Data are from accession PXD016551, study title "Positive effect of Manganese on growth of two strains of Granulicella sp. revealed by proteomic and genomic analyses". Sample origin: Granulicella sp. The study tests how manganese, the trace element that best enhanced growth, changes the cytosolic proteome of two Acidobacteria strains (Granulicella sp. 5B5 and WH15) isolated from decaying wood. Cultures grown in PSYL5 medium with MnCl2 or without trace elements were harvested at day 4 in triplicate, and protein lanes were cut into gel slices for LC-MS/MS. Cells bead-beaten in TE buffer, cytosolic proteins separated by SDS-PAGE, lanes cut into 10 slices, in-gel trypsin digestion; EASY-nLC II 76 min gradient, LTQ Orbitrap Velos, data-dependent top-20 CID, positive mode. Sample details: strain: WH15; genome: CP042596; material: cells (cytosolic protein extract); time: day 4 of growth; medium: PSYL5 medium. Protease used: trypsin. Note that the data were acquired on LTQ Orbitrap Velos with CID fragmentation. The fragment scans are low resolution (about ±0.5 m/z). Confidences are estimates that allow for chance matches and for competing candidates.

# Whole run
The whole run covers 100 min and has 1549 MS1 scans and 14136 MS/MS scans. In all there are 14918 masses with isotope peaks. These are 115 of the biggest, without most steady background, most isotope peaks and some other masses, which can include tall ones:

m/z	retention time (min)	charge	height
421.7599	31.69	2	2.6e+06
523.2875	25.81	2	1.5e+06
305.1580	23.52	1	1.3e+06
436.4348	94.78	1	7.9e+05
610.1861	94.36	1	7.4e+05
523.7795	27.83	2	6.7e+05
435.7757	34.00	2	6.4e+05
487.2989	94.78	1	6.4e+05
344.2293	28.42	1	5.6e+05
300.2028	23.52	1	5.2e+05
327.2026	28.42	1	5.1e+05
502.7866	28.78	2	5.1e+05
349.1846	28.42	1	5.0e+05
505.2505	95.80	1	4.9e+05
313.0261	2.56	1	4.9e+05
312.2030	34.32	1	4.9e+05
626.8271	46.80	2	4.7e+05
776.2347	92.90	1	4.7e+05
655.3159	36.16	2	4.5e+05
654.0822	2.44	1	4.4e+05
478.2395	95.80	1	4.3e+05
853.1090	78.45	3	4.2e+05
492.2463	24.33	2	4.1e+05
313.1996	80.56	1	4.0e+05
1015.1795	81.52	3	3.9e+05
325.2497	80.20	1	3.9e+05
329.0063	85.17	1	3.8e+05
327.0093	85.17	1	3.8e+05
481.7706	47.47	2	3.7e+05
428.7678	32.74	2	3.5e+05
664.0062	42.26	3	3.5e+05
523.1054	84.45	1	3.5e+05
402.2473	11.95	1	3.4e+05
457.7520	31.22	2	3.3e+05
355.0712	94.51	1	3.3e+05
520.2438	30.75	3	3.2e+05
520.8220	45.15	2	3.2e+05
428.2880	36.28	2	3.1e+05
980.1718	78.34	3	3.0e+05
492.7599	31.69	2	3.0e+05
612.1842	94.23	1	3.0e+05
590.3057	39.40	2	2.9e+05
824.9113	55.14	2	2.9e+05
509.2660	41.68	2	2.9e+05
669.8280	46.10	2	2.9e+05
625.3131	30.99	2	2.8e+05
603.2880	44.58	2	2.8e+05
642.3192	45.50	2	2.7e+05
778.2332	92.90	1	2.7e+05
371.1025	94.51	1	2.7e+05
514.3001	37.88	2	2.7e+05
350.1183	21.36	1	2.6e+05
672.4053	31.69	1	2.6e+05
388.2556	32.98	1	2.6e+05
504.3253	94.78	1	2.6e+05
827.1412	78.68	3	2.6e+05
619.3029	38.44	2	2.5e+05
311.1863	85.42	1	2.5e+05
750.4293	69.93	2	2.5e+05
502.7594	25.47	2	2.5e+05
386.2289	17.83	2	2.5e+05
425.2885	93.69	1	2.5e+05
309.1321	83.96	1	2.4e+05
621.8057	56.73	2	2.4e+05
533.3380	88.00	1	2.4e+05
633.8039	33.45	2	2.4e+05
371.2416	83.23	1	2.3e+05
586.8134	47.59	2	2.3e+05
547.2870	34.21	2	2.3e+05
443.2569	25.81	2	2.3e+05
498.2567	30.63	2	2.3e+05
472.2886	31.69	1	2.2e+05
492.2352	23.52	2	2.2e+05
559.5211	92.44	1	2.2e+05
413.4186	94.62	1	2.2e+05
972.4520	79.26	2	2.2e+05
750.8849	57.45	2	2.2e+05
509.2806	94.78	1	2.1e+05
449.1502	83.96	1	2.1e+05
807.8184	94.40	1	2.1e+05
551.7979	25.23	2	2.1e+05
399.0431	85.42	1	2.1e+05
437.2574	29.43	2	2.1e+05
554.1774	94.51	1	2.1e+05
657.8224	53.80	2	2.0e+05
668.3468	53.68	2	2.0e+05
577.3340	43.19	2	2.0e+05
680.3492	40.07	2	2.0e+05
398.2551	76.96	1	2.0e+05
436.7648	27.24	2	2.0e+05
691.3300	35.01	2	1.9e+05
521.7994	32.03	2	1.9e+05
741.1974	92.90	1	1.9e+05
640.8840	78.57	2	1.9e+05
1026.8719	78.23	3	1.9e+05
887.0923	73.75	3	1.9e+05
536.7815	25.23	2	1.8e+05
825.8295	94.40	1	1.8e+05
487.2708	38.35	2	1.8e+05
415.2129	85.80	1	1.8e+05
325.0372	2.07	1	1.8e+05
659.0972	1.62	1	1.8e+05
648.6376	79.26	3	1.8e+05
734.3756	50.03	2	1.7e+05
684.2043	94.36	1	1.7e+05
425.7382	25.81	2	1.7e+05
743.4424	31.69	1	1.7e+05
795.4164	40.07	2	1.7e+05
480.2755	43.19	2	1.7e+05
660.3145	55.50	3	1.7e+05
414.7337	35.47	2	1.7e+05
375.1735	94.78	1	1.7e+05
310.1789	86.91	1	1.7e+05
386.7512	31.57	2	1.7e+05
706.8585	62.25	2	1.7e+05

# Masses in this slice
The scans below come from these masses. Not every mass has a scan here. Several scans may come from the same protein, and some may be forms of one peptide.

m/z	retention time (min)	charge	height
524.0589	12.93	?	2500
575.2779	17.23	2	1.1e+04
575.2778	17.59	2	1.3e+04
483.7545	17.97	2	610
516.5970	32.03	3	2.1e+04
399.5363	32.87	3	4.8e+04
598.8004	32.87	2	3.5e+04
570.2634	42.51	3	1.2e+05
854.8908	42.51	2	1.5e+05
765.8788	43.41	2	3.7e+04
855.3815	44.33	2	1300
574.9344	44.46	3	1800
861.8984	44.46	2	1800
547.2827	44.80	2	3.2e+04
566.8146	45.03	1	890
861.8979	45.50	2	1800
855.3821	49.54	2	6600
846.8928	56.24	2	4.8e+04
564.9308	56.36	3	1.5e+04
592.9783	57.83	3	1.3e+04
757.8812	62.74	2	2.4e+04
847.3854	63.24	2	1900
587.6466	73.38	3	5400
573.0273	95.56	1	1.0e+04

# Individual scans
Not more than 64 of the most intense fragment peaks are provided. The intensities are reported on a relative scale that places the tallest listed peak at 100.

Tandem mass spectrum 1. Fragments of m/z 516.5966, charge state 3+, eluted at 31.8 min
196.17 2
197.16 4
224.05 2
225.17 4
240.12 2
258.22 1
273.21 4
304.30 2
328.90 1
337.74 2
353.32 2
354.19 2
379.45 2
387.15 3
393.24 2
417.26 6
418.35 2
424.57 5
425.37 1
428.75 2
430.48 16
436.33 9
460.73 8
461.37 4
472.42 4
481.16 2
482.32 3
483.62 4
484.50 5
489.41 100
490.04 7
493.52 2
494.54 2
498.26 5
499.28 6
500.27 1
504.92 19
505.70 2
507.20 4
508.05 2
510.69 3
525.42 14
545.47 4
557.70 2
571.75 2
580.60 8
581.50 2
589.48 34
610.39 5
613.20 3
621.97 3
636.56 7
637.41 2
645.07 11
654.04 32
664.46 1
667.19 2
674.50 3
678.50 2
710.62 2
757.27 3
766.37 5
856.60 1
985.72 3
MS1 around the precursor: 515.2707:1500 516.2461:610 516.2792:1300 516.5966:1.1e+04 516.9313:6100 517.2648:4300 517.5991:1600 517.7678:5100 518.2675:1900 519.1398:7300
Likeliest peptide: QIEQEM(ox)VEKLER 99%
From: DNA-directed RNA polymerase subunit beta (rpoB, A0A4Q0T5U3, Granulicella sibirica)
Ion assignments: 225.17 -> b2-NH3, 354.19 -> b3-NH3, 417.26 -> y3, 418.35 -> y3 isotope, 430.48 -> y10-H2O^3+, 436.33 -> y10^3+, 460.73 -> y7^2+, 481.16 -> b4-H2O, 482.32 -> b4-NH3, 499.28 -> b4, 500.27 -> b4 isotope, 525.42 -> y8^2+, 545.47 -> y4, 589.48 -> y9^2+, 610.39 -> b5-H2O, 645.07 -> y10-H2O^2+, 654.04 -> y10^2+, 674.50 -> y5, 710.62 -> y11^2+

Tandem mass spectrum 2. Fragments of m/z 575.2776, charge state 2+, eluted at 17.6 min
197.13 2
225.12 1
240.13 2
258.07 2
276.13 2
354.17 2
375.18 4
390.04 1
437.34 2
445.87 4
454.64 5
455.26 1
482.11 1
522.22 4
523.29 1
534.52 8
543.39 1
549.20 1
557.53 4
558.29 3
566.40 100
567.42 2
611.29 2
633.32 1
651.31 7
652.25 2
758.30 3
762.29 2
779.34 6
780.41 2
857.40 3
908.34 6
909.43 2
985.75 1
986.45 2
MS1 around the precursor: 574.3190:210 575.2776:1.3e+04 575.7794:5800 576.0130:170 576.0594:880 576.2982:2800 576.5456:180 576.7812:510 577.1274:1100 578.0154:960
Likeliest peptide: QIEQEM(ox)VEK 99%
From: DNA-directed RNA polymerase subunit beta (rpoB, A0A4Q0T5U3, Granulicella sibirica)
Ion assignments: 225.12 -> b2-NH3, 276.13 -> y2, 354.17 -> b3-NH3, 375.18 -> y3, 445.87 -> y7-H2O^2+, 454.64 -> y7^2+, 522.22 -> y4, 523.29 -> y4 isotope, 566.40 -> prec-H2O^2+, 611.29 -> b5-NH3, 651.31 -> y5, 652.25 -> y5 isotope, 758.30 -> b6-NH3, 762.29 -> y6-NH3, 779.34 -> y6, 780.41 -> y6 isotope, 857.40 -> b7-NH3, 908.34 -> y7, 909.43 -> y7 isotope

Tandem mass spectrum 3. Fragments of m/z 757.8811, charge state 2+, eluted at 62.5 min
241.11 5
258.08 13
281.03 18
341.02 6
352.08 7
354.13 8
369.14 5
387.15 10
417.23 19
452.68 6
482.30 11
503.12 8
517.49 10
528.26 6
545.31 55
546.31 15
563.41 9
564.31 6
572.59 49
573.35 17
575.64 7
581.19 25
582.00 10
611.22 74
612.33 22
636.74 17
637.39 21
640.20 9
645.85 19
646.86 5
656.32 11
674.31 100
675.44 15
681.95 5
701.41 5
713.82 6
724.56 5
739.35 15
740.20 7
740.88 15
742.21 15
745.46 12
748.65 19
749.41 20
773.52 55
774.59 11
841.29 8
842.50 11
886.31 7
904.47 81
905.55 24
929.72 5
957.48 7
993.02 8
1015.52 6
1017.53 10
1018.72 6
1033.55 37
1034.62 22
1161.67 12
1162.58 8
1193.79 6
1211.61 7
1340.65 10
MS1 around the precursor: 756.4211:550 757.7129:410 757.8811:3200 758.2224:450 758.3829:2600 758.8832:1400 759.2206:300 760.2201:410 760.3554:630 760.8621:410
Against scan 1, this peptide measures about 33.02 Da lighter. Shared peaks include that scan's y3, y4 and y5.
Likeliest peptide: (pyro)-QIEQEMVEKLER 99%
From: DNA-directed RNA polymerase subunit beta (rpoB, A0A4Q0T5U3, Granulicella sibirica)
Ion assignments: 354.13 -> b3, 387.15 -> y6^2+, 417.23 -> y3, 452.68 -> y7^2+, 482.30 -> b4, 517.49 -> y8^2+, 528.26 -> y4-NH3, 545.31 -> y4, 546.31 -> y4 isotope, 581.19 -> y9^2+, 611.22 -> b5, 612.33 -> b5 isotope, 636.74 -> y10-H2O^2+, 645.85 -> y10^2+, 656.32 -> y5-H2O, 674.31 -> y5, 675.44 -> y5 isotope, 742.21 -> b6, 773.52 -> y6, 774.59 -> y6 isotope, 841.29 -> b7, 904.47 -> y7, 905.55 -> y7 isotope, 1015.52 -> y8-H2O, 1033.55 -> y8, 1034.62 -> y8 isotope, 1161.67 -> y9, 1162.58 -> y9 isotope, 1211.61 -> b10, 1340.65 -> b11

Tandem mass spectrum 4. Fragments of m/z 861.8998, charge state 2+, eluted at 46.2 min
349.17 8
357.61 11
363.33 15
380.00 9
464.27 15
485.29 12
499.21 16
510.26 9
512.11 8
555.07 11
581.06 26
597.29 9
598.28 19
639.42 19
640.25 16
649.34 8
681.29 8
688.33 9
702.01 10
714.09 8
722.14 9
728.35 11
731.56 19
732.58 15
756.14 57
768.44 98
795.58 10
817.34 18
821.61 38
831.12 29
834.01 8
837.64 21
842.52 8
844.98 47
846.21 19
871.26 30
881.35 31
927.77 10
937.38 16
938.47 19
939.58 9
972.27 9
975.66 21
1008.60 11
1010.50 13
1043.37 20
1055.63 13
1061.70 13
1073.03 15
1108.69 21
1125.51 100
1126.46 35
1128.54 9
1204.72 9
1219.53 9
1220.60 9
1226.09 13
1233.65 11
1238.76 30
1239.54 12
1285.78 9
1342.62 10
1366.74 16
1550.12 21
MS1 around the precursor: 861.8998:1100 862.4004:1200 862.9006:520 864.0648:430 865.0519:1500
Likeliest peptide: VNE(me)QIDEIEEM(ox)TSR 85%
From: DNA-directed RNA polymerase subunit beta (rpoB, A0A4Q0T5U3, Granulicella sibirica)
Ion assignments: 363.33 -> y3, 485.29 -> b4, 510.26 -> y4, 598.28 -> b5, 639.42 -> y5, 768.44 -> y6, 842.52 -> b7, 881.35 -> y7, 938.47 -> b8-NH3, 939.58 -> b8-NH3 isotope, 1010.50 -> y8, 1125.51 -> y9, 1126.46 -> y9 isotope, 1238.76 -> y10, 1342.62 -> b11-H2O, 1366.74 -> y11

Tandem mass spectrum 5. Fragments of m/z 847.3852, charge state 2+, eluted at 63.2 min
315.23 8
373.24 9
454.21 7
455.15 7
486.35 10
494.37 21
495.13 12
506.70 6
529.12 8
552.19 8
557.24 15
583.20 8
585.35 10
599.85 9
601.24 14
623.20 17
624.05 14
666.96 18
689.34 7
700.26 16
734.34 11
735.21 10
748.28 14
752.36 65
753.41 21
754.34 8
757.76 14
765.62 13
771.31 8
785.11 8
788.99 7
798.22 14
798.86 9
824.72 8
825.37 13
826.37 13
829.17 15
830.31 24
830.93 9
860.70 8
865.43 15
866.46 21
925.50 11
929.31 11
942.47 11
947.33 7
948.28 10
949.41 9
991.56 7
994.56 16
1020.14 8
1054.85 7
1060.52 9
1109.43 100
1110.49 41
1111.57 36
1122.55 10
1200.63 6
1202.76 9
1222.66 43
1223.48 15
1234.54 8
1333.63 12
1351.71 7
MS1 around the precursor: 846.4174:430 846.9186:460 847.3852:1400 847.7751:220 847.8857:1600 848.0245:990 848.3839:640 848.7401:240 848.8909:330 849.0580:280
Likeliest peptide: VN(deam)EQIDEIEEMTSR 70% or VNEQ(deam)IDEIEEMTSR 30%
The site of the modification is ambiguous.
From: DNA-directed RNA polymerase subunit beta (rpoB, A0A4Q0T5U3, Granulicella sibirica)
Ion assignments under the best match: 454.21 -> b4-H2O, 494.37 -> y4, 557.24 -> a5, 585.35 -> b5, 623.20 -> y5, 700.26 -> b6, 734.34 -> y6-H2O, 752.36 -> y6, 753.41 -> y6 isotope, 788.99 -> y13-H2O^2+, 865.43 -> y7, 925.50 -> b8-NH3, 942.47 -> b8, 994.56 -> y8, 1109.43 -> y9, 1110.49 -> y9 isotope, 1200.63 -> b10, 1222.66 -> y10, 1223.48 -> y10 isotope, 1333.63 -> y11-NH3

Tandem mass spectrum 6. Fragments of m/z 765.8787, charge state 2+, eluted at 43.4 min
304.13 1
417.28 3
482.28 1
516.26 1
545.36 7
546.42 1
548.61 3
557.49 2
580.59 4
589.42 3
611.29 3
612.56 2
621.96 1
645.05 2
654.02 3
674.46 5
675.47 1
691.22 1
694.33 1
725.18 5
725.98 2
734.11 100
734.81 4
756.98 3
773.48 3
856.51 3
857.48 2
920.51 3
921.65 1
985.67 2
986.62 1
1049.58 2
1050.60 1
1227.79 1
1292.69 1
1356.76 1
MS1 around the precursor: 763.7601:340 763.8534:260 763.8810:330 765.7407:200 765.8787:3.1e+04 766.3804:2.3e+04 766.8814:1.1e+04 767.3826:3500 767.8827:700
Against scan 3, this peptide measures about 16.00 Da heavier. Shared peaks include scan 3's b4, b5, y3, y4, y5 and y6. Moved by the same mass, divided by the ion's charge: that scan's y7 to 920.51, y8 to 1049.58, y9^2+ to 589.42, y10^2+ to 654.02.
Likeliest peptide: (pyro)-QIEQEM(ox)VEKLER 99%
From: DNA-directed RNA polymerase subunit beta (rpoB, A0A4Q0T5U3, Granulicella sibirica)
Ion assignments: 417.28 -> y3, 482.28 -> b4, 545.36 -> y4, 546.42 -> y4 isotope, 589.42 -> y9^2+, 611.29 -> b5, 645.05 -> y10-H2O^2+, 654.02 -> y10^2+, 674.46 -> y5, 675.47 -> y5 isotope, 756.98 -> prec-H2O^2+, 773.48 -> y6, 920.51 -> y7, 921.65 -> y7 isotope, 1049.58 -> y8, 1050.60 -> y8 isotope

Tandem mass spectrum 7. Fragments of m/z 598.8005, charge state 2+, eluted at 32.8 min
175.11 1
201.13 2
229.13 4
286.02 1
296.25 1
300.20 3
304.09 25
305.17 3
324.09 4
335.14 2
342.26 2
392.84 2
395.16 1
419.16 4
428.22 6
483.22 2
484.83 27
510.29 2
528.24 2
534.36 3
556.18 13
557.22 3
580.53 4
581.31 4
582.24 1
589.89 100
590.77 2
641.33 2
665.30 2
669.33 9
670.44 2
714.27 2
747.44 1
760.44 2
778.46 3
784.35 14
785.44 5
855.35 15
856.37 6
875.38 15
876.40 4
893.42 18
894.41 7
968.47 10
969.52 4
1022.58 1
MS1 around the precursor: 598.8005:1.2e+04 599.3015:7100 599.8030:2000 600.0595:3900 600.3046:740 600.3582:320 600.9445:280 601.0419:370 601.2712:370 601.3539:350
Likeliest peptide: EVLADLHDER 99%
From: DNA-directed RNA polymerase subunit beta (rpoB, A0A4Q0T5U3, Granulicella sibirica)
Ion assignments: 175.11 -> y1, 201.13 -> a2, 229.13 -> b2, 304.09 -> y2, 324.09 -> b3-H2O, 342.26 -> b3, 392.84 -> y6^2+, 419.16 -> y3, 428.22 -> y7^2+, 484.83 -> y8^2+, 510.29 -> b5-H2O, 528.24 -> b5, 534.36 -> y9^2+, 556.18 -> y4, 557.22 -> y4 isotope, 589.89 -> prec-H2O^2+, 641.33 -> b6, 669.33 -> y5, 670.44 -> y5 isotope, 760.44 -> b7-H2O, 778.46 -> b7, 784.35 -> y6, 785.44 -> y6 isotope, 855.35 -> y7, 856.37 -> y7 isotope, 875.38 -> b8-H2O, 893.42 -> b8, 894.41 -> b8 isotope, 968.47 -> y8, 969.52 -> y8 isotope

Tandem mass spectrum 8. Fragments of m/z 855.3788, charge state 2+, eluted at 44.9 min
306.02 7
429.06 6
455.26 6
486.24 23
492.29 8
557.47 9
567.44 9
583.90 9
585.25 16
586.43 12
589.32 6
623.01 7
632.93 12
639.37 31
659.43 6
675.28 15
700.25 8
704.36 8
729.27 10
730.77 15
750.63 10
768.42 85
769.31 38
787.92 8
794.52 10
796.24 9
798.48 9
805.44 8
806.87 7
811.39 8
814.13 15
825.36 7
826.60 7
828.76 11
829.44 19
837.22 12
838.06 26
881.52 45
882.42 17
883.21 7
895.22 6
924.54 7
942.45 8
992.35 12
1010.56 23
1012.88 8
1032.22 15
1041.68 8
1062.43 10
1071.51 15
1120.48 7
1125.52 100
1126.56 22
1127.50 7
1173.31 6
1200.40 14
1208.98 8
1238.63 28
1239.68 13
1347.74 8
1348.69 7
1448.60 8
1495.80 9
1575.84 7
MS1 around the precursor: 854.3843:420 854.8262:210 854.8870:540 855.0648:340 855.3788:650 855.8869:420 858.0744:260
Relative to scan 4, the neutral mass is about 13.04 Da lighter. Recurring here: that scan's y5, y6, y7, y8, y9 and y10. Shifted by that mass: scan 4's b5 to 585.25, b7 to 829.44.
Likeliest peptide: VN(deam)EQIDEIEEM(ox)TSR 85% or VNEQ(deam)IDEIEEM(ox)TSR 5%
The site of the modification is ambiguous.
From: DNA-directed RNA polymerase subunit beta (rpoB, A0A4Q0T5U3, Granulicella sibirica)
Ion assignments under the best match: 455.26 -> b4-NH3, 492.29 -> y4-H2O, 567.44 -> b5-H2O, 585.25 -> b5, 639.37 -> y5, 700.25 -> b6, 768.42 -> y6, 769.31 -> y6 isotope, 811.39 -> b7-H2O, 829.44 -> b7, 881.52 -> y7, 882.42 -> y7 isotope, 924.54 -> b8-H2O, 942.45 -> b8, 1010.56 -> y8, 1071.51 -> b9, 1125.52 -> y9, 1126.56 -> y9 isotope, 1238.63 -> y10, 1239.68 -> y10 isotope, 1347.74 -> b11, 1448.60 -> b12, 1495.80 -> y12

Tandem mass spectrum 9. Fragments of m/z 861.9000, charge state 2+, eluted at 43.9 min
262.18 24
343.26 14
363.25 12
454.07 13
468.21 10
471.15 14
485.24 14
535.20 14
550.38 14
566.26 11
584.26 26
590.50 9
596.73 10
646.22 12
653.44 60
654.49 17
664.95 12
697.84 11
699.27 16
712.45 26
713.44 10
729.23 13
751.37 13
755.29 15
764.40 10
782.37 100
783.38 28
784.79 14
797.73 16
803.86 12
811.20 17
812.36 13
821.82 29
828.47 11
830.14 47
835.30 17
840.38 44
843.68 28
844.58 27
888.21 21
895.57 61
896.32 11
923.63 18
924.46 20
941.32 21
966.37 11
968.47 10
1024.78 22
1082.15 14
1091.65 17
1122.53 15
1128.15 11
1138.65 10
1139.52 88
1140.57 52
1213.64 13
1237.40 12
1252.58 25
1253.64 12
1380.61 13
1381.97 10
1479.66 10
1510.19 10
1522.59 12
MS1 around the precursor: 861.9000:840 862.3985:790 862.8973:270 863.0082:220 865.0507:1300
Likeliest peptide: VNEQIDEIEE(me)M(ox)TSR 85%
From: DNA-directed RNA polymerase subunit beta (rpoB, A0A4Q0T5U3, Granulicella sibirica)
Ion assignments: 262.18 -> y2, 343.26 -> b3, 363.25 -> y3, 454.07 -> b4-NH3, 471.15 -> b4, 566.26 -> b5-H2O, 584.26 -> b5, 653.44 -> y5, 654.49 -> y5 isotope, 699.27 -> b6, 755.29 -> y12^2+, 764.40 -> y6-H2O, 782.37 -> y6, 783.38 -> y6 isotope, 828.47 -> b7, 895.57 -> y7, 924.46 -> b8-NH3, 941.32 -> b8, 1122.53 -> y9-NH3, 1139.52 -> y9, 1140.57 -> y9 isotope, 1213.64 -> b10, 1252.58 -> y10, 1253.64 -> y10 isotope, 1380.61 -> y11

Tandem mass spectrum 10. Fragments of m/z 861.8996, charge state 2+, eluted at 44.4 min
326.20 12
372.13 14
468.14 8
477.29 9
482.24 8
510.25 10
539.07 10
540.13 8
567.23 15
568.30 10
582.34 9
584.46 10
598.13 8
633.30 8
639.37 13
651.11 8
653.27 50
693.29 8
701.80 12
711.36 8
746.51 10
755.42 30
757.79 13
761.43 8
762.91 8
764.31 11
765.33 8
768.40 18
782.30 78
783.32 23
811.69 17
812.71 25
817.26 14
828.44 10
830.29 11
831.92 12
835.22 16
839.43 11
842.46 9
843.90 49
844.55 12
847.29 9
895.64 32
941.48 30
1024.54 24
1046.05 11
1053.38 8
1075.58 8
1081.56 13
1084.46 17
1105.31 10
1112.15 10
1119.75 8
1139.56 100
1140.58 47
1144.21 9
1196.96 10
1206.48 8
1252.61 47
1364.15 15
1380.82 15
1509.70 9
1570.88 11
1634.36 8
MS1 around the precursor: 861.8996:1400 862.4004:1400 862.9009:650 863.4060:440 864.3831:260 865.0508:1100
Same precursor as scan 9 and at about the same time. A modification may sit on another residue here, which would move the fragments between the two sites. Shared peaks include scan 9's b7, b8, y6, y7, y9, y10, y11 and y12^2+.
Likeliest peptide: VNEQIDEIE(me)EM(ox)TSR 65% or VNEQIDEIEE(me)M(ox)TSR 25%
The site of the modification is ambiguous.
From: DNA-directed RNA polymerase subunit beta (rpoB, A0A4Q0T5U3, Granulicella sibirica)
Ion assignments under the best match: 326.20 -> b3-NH3, 510.25 -> y4, 584.46 -> b5, 639.37 -> y5, 746.51 -> y12-H2O^2+, 755.42 -> y12^2+, 764.31 -> y6-H2O, 782.30 -> y6, 783.32 -> y6 isotope, 812.71 -> y13^2+, 828.44 -> b7, 895.64 -> y7, 941.48 -> b8, 1024.54 -> y8, 1084.46 -> b9, 1139.56 -> y9, 1140.58 -> y9 isotope, 1252.61 -> y10, 1380.82 -> y11, 1509.70 -> y12

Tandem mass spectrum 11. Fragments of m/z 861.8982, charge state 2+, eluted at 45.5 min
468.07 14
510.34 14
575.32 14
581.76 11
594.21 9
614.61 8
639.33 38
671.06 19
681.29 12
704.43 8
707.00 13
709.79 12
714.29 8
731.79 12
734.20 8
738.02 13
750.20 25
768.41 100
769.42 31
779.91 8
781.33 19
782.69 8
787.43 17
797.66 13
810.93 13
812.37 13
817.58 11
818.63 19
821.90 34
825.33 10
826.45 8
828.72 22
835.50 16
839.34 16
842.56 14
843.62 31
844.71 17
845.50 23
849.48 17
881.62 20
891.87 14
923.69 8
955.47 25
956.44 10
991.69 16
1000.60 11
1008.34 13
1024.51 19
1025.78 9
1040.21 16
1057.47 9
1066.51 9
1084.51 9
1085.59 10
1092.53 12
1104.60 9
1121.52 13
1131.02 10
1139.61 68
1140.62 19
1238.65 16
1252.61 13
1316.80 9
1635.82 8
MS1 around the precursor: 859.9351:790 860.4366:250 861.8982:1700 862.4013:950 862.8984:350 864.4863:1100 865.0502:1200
Same precursor as scan 4. A modification may sit on another residue here, which would move the fragments between the two sites. Recurring here: scan 4's b7, y4, y5 and y6.
Likeliest peptide: VNEQIDE(me)IEEM(ox)TSR 85% or VNEQID(me)EIEEM(ox)TSR 5%
The site of the modification is ambiguous.
From: DNA-directed RNA polymerase subunit beta (rpoB, A0A4Q0T5U3, Granulicella sibirica)
Ion assignments under the best match: 510.34 -> y4, 639.33 -> y5, 681.29 -> b6-H2O, 768.41 -> y6, 769.42 -> y6 isotope, 812.37 -> y13^2+, 825.33 -> b7-NH3, 842.56 -> b7, 955.47 -> b8, 956.44 -> b8 isotope, 1024.51 -> y8, 1066.51 -> b9-H2O, 1084.51 -> b9, 1121.52 -> y9-H2O, 1139.61 -> y9, 1140.62 -> y9 isotope, 1252.61 -> y10

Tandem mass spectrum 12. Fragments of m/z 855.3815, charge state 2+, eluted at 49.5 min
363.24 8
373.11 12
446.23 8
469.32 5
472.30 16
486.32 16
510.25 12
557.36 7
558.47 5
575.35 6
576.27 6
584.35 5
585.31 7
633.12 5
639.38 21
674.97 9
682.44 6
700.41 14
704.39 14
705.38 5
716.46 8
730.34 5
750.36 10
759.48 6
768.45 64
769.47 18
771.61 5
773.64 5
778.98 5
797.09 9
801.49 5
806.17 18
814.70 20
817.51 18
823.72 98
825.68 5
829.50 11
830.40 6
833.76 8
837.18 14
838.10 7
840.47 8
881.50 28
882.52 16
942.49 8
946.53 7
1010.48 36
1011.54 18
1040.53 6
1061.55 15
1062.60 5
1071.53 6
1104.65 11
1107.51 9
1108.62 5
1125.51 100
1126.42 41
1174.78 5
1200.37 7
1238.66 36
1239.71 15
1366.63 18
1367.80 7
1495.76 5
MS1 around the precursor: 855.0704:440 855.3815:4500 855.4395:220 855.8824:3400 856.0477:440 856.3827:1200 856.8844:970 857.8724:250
The same precursor as scan 8, but 5 min later. Shared peaks include that scan's b9, y5, y6, y7, y8, y9, y10 and y12.
Likeliest peptide: VN(deam)EQIDEIEEM(ox)TSR 95%
From: DNA-directed RNA polymerase subunit beta (rpoB, A0A4Q0T5U3, Granulicella sibirica)
Ion assignments: 363.24 -> y3, 472.30 -> b4, 510.25 -> y4, 557.36 -> a5, 585.31 -> b5, 639.38 -> y5, 674.97 -> y11-H2O^2+, 682.44 -> b6-H2O, 700.41 -> b6, 750.36 -> y6-H2O, 768.45 -> y6, 769.47 -> y6 isotope, 797.09 -> y13-H2O^2+, 801.49 -> a7, 806.17 -> y13^2+, 829.50 -> b7, 830.40 -> b7 isotope, 881.50 -> y7, 882.52 -> y7 isotope, 942.49 -> b8, 1010.48 -> y8, 1011.54 -> y8 isotope, 1071.53 -> b9, 1107.51 -> y9-H2O, 1125.51 -> y9, 1126.42 -> y9 isotope, 1238.66 -> y10, 1239.71 -> y10 isotope, 1366.63 -> y11, 1367.80 -> y11 isotope, 1495.76 -> y12

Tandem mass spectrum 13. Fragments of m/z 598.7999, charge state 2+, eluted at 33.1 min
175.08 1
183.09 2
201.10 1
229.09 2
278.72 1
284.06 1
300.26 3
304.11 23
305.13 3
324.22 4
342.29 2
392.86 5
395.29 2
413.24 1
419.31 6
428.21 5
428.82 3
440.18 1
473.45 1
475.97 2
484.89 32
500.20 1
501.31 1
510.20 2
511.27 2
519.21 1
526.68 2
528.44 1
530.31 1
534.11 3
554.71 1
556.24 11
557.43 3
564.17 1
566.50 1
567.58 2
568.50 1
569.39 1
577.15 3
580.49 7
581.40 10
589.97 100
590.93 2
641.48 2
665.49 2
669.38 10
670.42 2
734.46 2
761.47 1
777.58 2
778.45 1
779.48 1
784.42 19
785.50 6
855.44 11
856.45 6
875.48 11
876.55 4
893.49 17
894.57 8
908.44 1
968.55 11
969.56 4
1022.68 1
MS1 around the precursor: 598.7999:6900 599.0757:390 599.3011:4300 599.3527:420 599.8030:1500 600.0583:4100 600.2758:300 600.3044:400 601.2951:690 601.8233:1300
The same precursor as scan 7 and at about the same time. The peaks in common include scan 7's y4, y5, y6, y6^2+, y7, y7^2+, y8 and y8^2+.
Likeliest peptide: EVLADLHDER 99%
From: DNA-directed RNA polymerase subunit beta (rpoB, A0A4Q0T5U3, Granulicella sibirica)
Ion assignments: 304.11 -> y2, 324.22 -> b3-H2O, 342.29 -> b3, 392.86 -> y6^2+, 395.29 -> b4-H2O, 419.31 -> y3, 428.21 -> y7^2+, 484.89 -> y8^2+, 556.24 -> y4, 557.43 -> y4 isotope, 589.97 -> prec-H2O^2+, 641.48 -> b6, 669.38 -> y5, 670.42 -> y5 isotope, 784.42 -> y6, 785.50 -> y6 isotope, 855.44 -> y7, 856.45 -> y7 isotope, 875.48 -> b8-H2O, 876.55 -> b8-H2O isotope, 893.49 -> b8, 894.57 -> b8 isotope, 968.55 -> y8, 969.56 -> y8 isotope

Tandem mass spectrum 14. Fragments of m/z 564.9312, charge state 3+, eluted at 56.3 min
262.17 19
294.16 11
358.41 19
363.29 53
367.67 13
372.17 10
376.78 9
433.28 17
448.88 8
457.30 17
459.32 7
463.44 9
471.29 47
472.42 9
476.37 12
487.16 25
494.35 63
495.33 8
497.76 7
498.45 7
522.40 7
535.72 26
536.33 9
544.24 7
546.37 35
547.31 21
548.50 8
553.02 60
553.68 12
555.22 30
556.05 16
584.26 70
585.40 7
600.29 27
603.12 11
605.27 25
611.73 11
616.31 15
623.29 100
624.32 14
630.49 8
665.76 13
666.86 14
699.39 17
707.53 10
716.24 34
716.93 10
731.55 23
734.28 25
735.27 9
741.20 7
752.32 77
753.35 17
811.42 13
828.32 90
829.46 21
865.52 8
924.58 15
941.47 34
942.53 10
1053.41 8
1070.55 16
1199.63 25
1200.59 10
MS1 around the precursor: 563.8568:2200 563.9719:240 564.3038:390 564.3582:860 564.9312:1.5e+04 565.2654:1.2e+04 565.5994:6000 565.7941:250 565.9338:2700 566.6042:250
Compared with scan 9, the neutral mass is about 30.01 Da lighter. Recurring here: that scan's b5, b6, b7, b8, y2 and y3. Shifted by that mass: that scan's y5 to 623.29, y6 to 752.32, y7 to 865.52.
Likeliest peptide: VNEQIDEIEEMTSR 99%
From: DNA-directed RNA polymerase subunit beta (rpoB, A0A4Q0T5U3, Granulicella sibirica)
Ion assignments: 262.17 -> y2, 363.29 -> y3, 376.78 -> y6^2+, 433.28 -> y7^2+, 471.29 -> b4 or b8^2+, 494.35 -> y4, 495.33 -> y4 isotope, 497.76 -> y8^2+, 535.72 -> b9^2+, 546.37 -> y9-H2O^2+, 555.22 -> y9^2+, 584.26 -> b5, 585.40 -> b5 isotope, 600.29 -> b10^2+, 605.27 -> y5-H2O, 611.73 -> y10^2+, 623.29 -> y5, 624.32 -> y5 isotope, 665.76 -> b11^2+, 699.39 -> b6, 707.53 -> b12-H2O^2+, 716.24 -> b12^2+, 734.28 -> y6-H2O, 735.27 -> y6-H2O isotope, 752.32 -> y6, 753.35 -> y6 isotope, 828.32 -> b7, 829.46 -> b7 isotope, 865.52 -> y7, 941.47 -> b8, 942.53 -> b8 isotope, 1070.55 -> b9, 1199.63 -> b10, 1200.59 -> b10 isotope

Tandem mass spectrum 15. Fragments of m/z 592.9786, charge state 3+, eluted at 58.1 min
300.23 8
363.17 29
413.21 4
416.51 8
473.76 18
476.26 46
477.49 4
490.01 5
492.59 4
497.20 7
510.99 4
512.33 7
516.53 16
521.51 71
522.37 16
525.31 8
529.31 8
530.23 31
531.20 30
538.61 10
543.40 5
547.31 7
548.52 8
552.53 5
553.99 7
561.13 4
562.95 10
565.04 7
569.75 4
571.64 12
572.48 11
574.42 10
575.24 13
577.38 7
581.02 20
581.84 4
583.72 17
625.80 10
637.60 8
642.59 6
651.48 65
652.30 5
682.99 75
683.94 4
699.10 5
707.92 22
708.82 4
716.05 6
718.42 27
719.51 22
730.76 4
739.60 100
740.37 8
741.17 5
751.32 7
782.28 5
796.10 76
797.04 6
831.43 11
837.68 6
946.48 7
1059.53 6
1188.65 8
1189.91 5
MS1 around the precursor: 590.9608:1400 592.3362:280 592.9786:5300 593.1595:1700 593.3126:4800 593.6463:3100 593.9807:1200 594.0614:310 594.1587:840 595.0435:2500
Likeliest peptide: GE(me)VLDRDM(ox)IELISTR 60%
From: DNA-directed RNA polymerase subunit beta (rpoB, A0A4Q0T5U3, Granulicella sibirica), if the peptide is right
Ion assignments: 300.23 -> b3, 363.17 -> y3, 413.21 -> b4, 416.51 -> y7^2+, 473.76 -> b8^2+, 476.26 -> y4, 490.01 -> y8^2+, 521.51 -> b9-H2O^2+, 530.23 -> b9^2+, 547.31 -> y9^2+, 625.80 -> y10^2+, 651.48 -> b11^2+, 682.99 -> y11^2+, 707.92 -> b12^2+, 718.42 -> y6, 739.60 -> y12^2+, 751.32 -> b13^2+, 831.43 -> y7, 946.48 -> b8, 1059.53 -> b9, 1188.65 -> b10

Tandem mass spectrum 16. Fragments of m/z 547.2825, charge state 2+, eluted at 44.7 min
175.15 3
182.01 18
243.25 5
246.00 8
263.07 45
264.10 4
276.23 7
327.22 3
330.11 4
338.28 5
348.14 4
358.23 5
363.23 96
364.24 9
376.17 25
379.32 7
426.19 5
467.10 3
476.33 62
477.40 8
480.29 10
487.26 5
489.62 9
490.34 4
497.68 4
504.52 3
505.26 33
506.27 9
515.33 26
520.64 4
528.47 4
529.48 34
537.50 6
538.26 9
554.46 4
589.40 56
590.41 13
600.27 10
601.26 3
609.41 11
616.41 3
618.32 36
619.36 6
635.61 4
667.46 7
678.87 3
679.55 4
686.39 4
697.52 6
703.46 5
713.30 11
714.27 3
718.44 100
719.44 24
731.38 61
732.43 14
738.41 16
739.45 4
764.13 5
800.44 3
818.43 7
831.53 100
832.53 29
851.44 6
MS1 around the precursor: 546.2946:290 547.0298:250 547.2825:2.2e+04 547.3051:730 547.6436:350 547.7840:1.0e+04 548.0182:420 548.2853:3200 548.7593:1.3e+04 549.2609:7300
Likeliest peptide: DM(ox)IELISTR 99%
From: DNA-directed RNA polymerase subunit beta (rpoB, A0A4Q0T5U3, Granulicella sibirica)
Ion assignments: 175.15 -> y1, 263.07 -> b2, 276.23 -> y2, 348.14 -> a3, 358.23 -> b3-H2O, 363.23 -> y3, 364.24 -> y3 isotope, 376.17 -> b3, 476.33 -> y4, 477.40 -> y4 isotope, 487.26 -> b4-H2O, 505.26 -> b4, 506.27 -> b4 isotope, 538.26 -> prec-H2O^2+, 589.40 -> y5, 590.41 -> y5 isotope, 600.27 -> b5-H2O, 601.26 -> b5-H2O isotope, 618.32 -> b5, 619.36 -> b5 isotope, 713.30 -> b6-H2O, 714.27 -> b6-H2O isotope, 718.44 -> y6, 719.44 -> y6 isotope, 731.38 -> b6, 732.43 -> b6 isotope, 800.44 -> b7-H2O, 818.43 -> b7, 831.53 -> y7, 832.53 -> y7 isotope

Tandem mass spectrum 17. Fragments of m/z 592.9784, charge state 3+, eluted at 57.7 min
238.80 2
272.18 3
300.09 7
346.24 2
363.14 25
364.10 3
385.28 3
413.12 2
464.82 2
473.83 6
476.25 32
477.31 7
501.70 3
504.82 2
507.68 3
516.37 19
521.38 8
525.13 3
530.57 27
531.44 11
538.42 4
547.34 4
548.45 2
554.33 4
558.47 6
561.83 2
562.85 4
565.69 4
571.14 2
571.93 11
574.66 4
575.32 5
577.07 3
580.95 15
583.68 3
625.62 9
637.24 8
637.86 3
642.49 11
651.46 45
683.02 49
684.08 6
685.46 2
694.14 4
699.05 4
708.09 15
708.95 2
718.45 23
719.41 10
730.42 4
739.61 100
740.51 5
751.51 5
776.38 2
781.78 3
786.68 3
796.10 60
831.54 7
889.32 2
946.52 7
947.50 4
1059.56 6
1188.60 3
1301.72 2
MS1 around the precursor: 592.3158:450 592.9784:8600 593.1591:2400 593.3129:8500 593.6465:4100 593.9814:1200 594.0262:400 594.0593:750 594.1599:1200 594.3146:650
Compared with scan 16, this peptide measures about 683.36 Da heavier. Shared peaks include scan 16's y3, y4, y6 and y7. Moved by the same mass: scan 16's b2 to 946.52 (b8 here), b3 to 1059.56 (b9 here), b4 to 1188.60 (b10 here), b5 to 1301.72 (b11 here).
Likeliest peptide: GE(me)VLDRDM(ox)IELISTR 50%
From: DNA-directed RNA polymerase subunit beta (rpoB, A0A4Q0T5U3, Granulicella sibirica), if the peptide is right
Ion assignments: 272.18 -> a3, 300.09 -> b3, 346.24 -> y3-NH3, 363.14 -> y3, 364.10 -> y3 isotope, 413.12 -> b4, 473.83 -> b8^2+, 476.25 -> y4, 477.31 -> y4 isotope, 530.57 -> b9^2+, 547.34 -> y9^2+, 625.62 -> y10^2+, 642.49 -> b11-H2O^2+, 651.46 -> b11^2+, 683.02 -> y11^2+, 708.09 -> b12^2+, 718.45 -> y6, 719.41 -> y6 isotope, 739.61 -> y12^2+, 751.51 -> b13^2+, 831.54 -> y7, 946.52 -> b8, 947.50 -> b8 isotope, 1059.56 -> b9, 1188.60 -> b10, 1301.72 -> b11

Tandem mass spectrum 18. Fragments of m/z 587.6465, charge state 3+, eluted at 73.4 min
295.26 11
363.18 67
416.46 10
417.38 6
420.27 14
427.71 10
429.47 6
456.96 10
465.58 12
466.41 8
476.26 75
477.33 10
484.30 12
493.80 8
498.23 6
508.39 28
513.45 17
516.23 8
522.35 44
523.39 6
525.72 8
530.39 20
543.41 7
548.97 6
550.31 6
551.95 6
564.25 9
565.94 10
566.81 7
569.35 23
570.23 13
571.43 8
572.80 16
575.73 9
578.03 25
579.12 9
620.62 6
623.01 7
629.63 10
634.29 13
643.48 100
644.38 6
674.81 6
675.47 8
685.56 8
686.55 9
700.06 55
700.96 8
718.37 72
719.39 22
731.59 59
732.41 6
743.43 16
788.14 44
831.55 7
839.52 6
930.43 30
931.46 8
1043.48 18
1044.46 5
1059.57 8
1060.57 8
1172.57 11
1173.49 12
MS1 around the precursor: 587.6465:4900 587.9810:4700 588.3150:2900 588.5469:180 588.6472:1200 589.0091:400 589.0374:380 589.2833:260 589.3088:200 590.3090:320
Relative to scan 16, the neutral mass is about 667.37 Da heavier. Shared peaks include that scan's y3, y4, y6 and y7. Shifted by that mass: that scan's b2 to 930.43 (b8 here), b3 to 1043.48 (b9 here), b4 to 1172.57 (b10 here).
Likeliest peptide: GE(me)VLDRDMIELISTR 60%
From: DNA-directed RNA polymerase subunit beta (rpoB, A0A4Q0T5U3, Granulicella sibirica), if the peptide is right
Ion assignments: 295.26 -> y5^2+, 363.18 -> y3, 416.46 -> y7^2+, 465.58 -> b8^2+, 476.26 -> y4, 477.33 -> y4 isotope, 513.45 -> b9-H2O^2+, 522.35 -> b9^2+, 530.39 -> y9-H2O^2+, 634.29 -> b11-H2O^2+, 643.48 -> b11^2+, 674.81 -> y11^2+, 700.06 -> b12^2+, 718.37 -> y6, 719.39 -> y6 isotope, 731.59 -> y12^2+, 743.43 -> b13^2+, 831.55 -> y7, 930.43 -> b8, 931.46 -> b8 isotope, 1043.48 -> b9, 1044.46 -> b9 isotope, 1059.57 -> y9-H2O, 1172.57 -> b10

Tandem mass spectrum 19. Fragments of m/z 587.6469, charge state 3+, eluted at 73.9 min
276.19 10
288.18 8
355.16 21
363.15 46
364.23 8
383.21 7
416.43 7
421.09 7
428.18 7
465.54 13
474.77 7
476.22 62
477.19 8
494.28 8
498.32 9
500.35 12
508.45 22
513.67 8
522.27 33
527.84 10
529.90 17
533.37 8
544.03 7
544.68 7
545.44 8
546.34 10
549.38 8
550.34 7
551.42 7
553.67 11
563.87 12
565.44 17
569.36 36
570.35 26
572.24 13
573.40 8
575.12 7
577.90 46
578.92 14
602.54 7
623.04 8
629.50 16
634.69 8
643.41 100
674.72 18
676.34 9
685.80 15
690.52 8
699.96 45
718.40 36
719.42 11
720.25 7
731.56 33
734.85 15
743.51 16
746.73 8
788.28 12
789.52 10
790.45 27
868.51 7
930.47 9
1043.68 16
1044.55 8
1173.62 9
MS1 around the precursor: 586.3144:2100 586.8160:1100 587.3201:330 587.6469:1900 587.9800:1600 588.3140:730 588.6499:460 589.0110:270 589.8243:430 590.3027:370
Against scan 16, the neutral mass is about 667.37 Da heavier. Recurring here: that scan's y2, y3, y4 and y6. Shifted by that mass: scan 16's b2 to 930.47 (b8 here), b3 to 1043.68 (b9 here).
Likeliest peptide: GE(me)VLDRDMIELISTR 75%
From: DNA-directed RNA polymerase subunit beta (rpoB, A0A4Q0T5U3, Granulicella sibirica), if the peptide is right
Ion assignments: 276.19 -> y2, 363.15 -> y3, 364.23 -> y3 isotope, 416.43 -> y7^2+, 465.54 -> b8^2+, 476.22 -> y4, 477.19 -> y4 isotope, 522.27 -> b9^2+, 572.24 -> y5-NH3, 577.90 -> b10-H2O^2+, 643.41 -> b11^2+, 674.72 -> y11^2+, 699.96 -> b12^2+, 718.40 -> y6, 719.42 -> y6 isotope, 731.56 -> y12^2+, 743.51 -> b13^2+, 930.47 -> b8, 1043.68 -> b9, 1044.55 -> b9 isotope

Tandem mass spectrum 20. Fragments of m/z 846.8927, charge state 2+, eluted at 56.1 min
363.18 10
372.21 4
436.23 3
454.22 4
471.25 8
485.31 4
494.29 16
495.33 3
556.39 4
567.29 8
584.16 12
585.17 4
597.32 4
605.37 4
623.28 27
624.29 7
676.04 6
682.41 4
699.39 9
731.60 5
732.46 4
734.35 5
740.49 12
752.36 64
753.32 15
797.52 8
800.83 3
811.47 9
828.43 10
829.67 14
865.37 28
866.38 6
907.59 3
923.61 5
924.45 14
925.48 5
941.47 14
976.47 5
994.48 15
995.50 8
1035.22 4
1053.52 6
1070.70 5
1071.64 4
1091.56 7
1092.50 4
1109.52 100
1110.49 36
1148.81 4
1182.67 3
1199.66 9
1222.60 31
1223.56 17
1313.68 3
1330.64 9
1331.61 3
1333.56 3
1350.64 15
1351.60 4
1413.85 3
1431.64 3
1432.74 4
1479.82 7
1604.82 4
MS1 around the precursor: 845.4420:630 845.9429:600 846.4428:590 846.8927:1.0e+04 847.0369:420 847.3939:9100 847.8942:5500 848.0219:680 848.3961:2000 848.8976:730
The same neutral mass as scan 14, at another charge and at about the same time. The peaks in common include scan 14's b7, b8, b10, y3, y4, y5, y6 and y7.
Likeliest peptide: VNEQIDEIEEMTSR 99%
From: DNA-directed RNA polymerase subunit beta (rpoB, A0A4Q0T5U3, Granulicella sibirica)
Ion assignments: 363.18 -> y3, 454.22 -> b4-NH3, 471.25 -> b4, 494.29 -> y4, 495.33 -> y4 isotope, 556.39 -> a5, 567.29 -> b5-NH3, 584.16 -> b5, 585.17 -> b5 isotope, 605.37 -> y5-H2O, 623.28 -> y5, 624.29 -> y5 isotope, 676.04 -> y11^2+, 682.41 -> b6-NH3, 699.39 -> b6, 734.35 -> y6-H2O, 740.49 -> y12^2+, 752.36 -> y6, 753.32 -> y6 isotope, 797.52 -> y13^2+, 811.47 -> b7-NH3, 828.43 -> b7, 865.37 -> y7, 866.38 -> y7 isotope, 923.61 -> b8-H2O, 924.45 -> b8-NH3, 925.48 -> b8-NH3 isotope, 941.47 -> b8, 976.47 -> y8-H2O, 994.48 -> y8, 995.50 -> y8 isotope, 1053.52 -> b9-NH3, 1091.56 -> y9-H2O, 1109.52 -> y9, 1110.49 -> y9 isotope, 1182.67 -> b10-NH3, 1199.66 -> b10, 1222.60 -> y10, 1223.56 -> y10 isotope, 1313.68 -> b11-NH3, 1330.64 -> b11, 1331.61 -> b11 isotope, 1333.56 -> y11-NH3, 1350.64 -> y11, 1351.60 -> y11 isotope, 1431.64 -> b12, 1479.82 -> y12

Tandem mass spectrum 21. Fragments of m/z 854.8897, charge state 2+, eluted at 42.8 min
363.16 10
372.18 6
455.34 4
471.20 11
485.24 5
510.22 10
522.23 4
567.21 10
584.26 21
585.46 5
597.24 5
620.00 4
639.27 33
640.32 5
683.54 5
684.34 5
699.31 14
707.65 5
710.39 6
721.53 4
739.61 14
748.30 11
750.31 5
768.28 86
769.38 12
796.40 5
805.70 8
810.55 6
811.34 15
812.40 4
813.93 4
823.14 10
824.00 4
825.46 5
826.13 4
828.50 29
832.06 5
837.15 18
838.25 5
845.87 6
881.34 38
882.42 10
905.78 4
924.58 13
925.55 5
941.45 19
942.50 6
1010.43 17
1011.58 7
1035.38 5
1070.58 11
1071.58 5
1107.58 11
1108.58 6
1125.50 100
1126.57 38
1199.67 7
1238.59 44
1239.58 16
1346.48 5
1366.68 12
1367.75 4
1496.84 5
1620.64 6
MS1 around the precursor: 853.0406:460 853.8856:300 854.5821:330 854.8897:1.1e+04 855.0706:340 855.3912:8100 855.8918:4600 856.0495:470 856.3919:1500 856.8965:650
Compared with scan 8, this peptide measures about 0.98 Da lighter. The peaks in common include that scan's y5, y6, y7, y8, y9 and y10.
Likeliest peptide: VNEQIDEIEEM(ox)TSR 99%
From: DNA-directed RNA polymerase subunit beta (rpoB, A0A4Q0T5U3, Granulicella sibirica)
Ion assignments: 363.16 -> y3, 471.20 -> b4, 510.22 -> y4, 567.21 -> b5-NH3, 584.26 -> b5, 620.00 -> y10^2+, 639.27 -> y5, 640.32 -> y5 isotope, 699.31 -> b6, 739.61 -> y12-H2O^2+, 748.30 -> y12^2+, 750.31 -> y6-H2O, 768.28 -> y6, 769.38 -> y6 isotope, 811.34 -> b7-NH3, 812.40 -> b7-NH3 isotope, 828.50 -> b7, 845.87 -> prec-H2O^2+, 881.34 -> y7, 882.42 -> y7 isotope, 941.45 -> b8, 942.50 -> b8 isotope, 1010.43 -> y8, 1011.58 -> y8 isotope, 1070.58 -> b9, 1071.58 -> b9 isotope, 1125.50 -> y9, 1126.57 -> y9 isotope, 1199.67 -> b10, 1238.59 -> y10, 1239.58 -> y10 isotope, 1346.48 -> b11, 1366.68 -> y11, 1367.75 -> y11 isotope

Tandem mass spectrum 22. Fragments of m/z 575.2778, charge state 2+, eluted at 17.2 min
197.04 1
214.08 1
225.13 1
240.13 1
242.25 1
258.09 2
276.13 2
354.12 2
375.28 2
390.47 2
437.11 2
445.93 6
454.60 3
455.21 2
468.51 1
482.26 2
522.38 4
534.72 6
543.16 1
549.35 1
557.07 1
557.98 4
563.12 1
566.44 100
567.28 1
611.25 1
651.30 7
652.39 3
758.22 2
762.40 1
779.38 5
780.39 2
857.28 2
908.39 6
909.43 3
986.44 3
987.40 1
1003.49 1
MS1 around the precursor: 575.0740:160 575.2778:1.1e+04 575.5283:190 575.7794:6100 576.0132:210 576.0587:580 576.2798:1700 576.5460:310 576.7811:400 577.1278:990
Same precursor as scan 2 and at about the same time. Recurring here: scan 2's y2, y3, y4, y5, y6, y7 and y7^2+.
Likeliest peptide: QIEQEM(ox)VEK 99%
From: DNA-directed RNA polymerase subunit beta (rpoB, A0A4Q0T5U3, Granulicella sibirica)
Ion assignments: 276.13 -> y2, 354.12 -> b3-NH3, 375.28 -> y3, 445.93 -> y7-H2O^2+, 454.60 -> y7^2+, 522.38 -> y4, 566.44 -> prec-H2O^2+, 651.30 -> y5, 652.39 -> y5 isotope, 758.22 -> b6-NH3, 779.38 -> y6, 780.39 -> y6 isotope, 857.28 -> b7-NH3, 908.39 -> y7, 909.43 -> y7 isotope, 986.44 -> b8-NH3, 987.40 -> b8-NH3 isotope

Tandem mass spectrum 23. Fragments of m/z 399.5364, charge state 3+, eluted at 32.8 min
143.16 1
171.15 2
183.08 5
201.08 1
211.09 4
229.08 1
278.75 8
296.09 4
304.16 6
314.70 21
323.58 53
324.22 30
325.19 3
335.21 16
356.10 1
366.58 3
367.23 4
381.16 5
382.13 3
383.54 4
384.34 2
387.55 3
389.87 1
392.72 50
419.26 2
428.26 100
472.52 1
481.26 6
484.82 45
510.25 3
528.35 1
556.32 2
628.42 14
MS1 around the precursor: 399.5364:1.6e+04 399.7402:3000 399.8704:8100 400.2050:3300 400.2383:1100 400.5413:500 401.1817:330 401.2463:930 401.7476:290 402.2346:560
Same neutral mass as scan 7, in a different charge state and at about the same time. Shared peaks include that scan's y2, y6^2+, y7^2+ and y8^2+.
Likeliest peptide: EVLADLHDER 99%
From: DNA-directed RNA polymerase subunit beta (rpoB, A0A4Q0T5U3, Granulicella sibirica)
Ion assignments: 211.09 -> b2-H2O, 278.75 -> y4^2+, 304.16 -> y2, 323.58 -> y8^3+, 324.22 -> b3-H2O, 335.21 -> y5^2+, 392.72 -> y6^2+, 428.26 -> y7^2+, 484.82 -> y8^2+, 510.25 -> b5-H2O

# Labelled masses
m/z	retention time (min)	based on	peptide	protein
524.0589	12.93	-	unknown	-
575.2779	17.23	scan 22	QIEQEM(ox)VEK	rpoB
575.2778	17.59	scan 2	QIEQEM(ox)VEK	rpoB
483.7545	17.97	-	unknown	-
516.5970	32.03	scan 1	QIEQEM(ox)VEKLER	rpoB
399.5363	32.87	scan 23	EVLADLHDER	rpoB
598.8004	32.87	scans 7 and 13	EVLADLHDER	rpoB
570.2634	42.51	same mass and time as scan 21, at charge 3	VNEQIDEIEEM(ox)TSR	rpoB
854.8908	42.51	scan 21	VNEQIDEIEEM(ox)TSR	rpoB
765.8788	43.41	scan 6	(pyro)-QIEQEM(ox)VEKLER	rpoB
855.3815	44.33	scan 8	VN(deam)EQIDEIEEM(ox)TSR (site uncertain)	rpoB
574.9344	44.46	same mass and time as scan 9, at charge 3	VNEQIDEIEE(me)M(ox)TSR	rpoB
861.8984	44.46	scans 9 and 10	VNEQIDEIEE(me)M(ox)TSR	rpoB
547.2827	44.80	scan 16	DM(ox)IELISTR	rpoB
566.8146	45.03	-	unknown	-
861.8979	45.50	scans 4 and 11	VNE(me)QIDEIEEM(ox)TSR	rpoB
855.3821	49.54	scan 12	VN(deam)EQIDEIEEM(ox)TSR	rpoB
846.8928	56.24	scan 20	VNEQIDEIEEMTSR	rpoB
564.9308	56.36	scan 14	VNEQIDEIEEMTSR	rpoB
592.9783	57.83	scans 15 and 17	GE(me)VLDRDM(ox)IELISTR (uncertain)	rpoB, if the peptide is right
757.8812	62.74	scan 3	(pyro)-QIEQEMVEKLER	rpoB
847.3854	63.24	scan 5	VN(deam)EQIDEIEEMTSR (site uncertain)	rpoB
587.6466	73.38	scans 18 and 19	GE(me)VLDRDMIELISTR (uncertain)	rpoB, if the peptide is right
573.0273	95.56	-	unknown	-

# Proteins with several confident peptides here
- Scans 1, 2, 3, 4, 5, 6, 7, 8, 9, 10, 11, 12, 13, 14, 16, 20, 21, 22 and 23: 5 peptides of DNA-directed RNA polymerase subunit beta (rpoB, A0A4Q0T5U3, Granulicella sibirica). These scans cover residues 1061-1072, 1097-1106, 1121-1129 and 1143-1156 of its 1490 residues. Scans 15, 17, 18 and 19 may belong here too.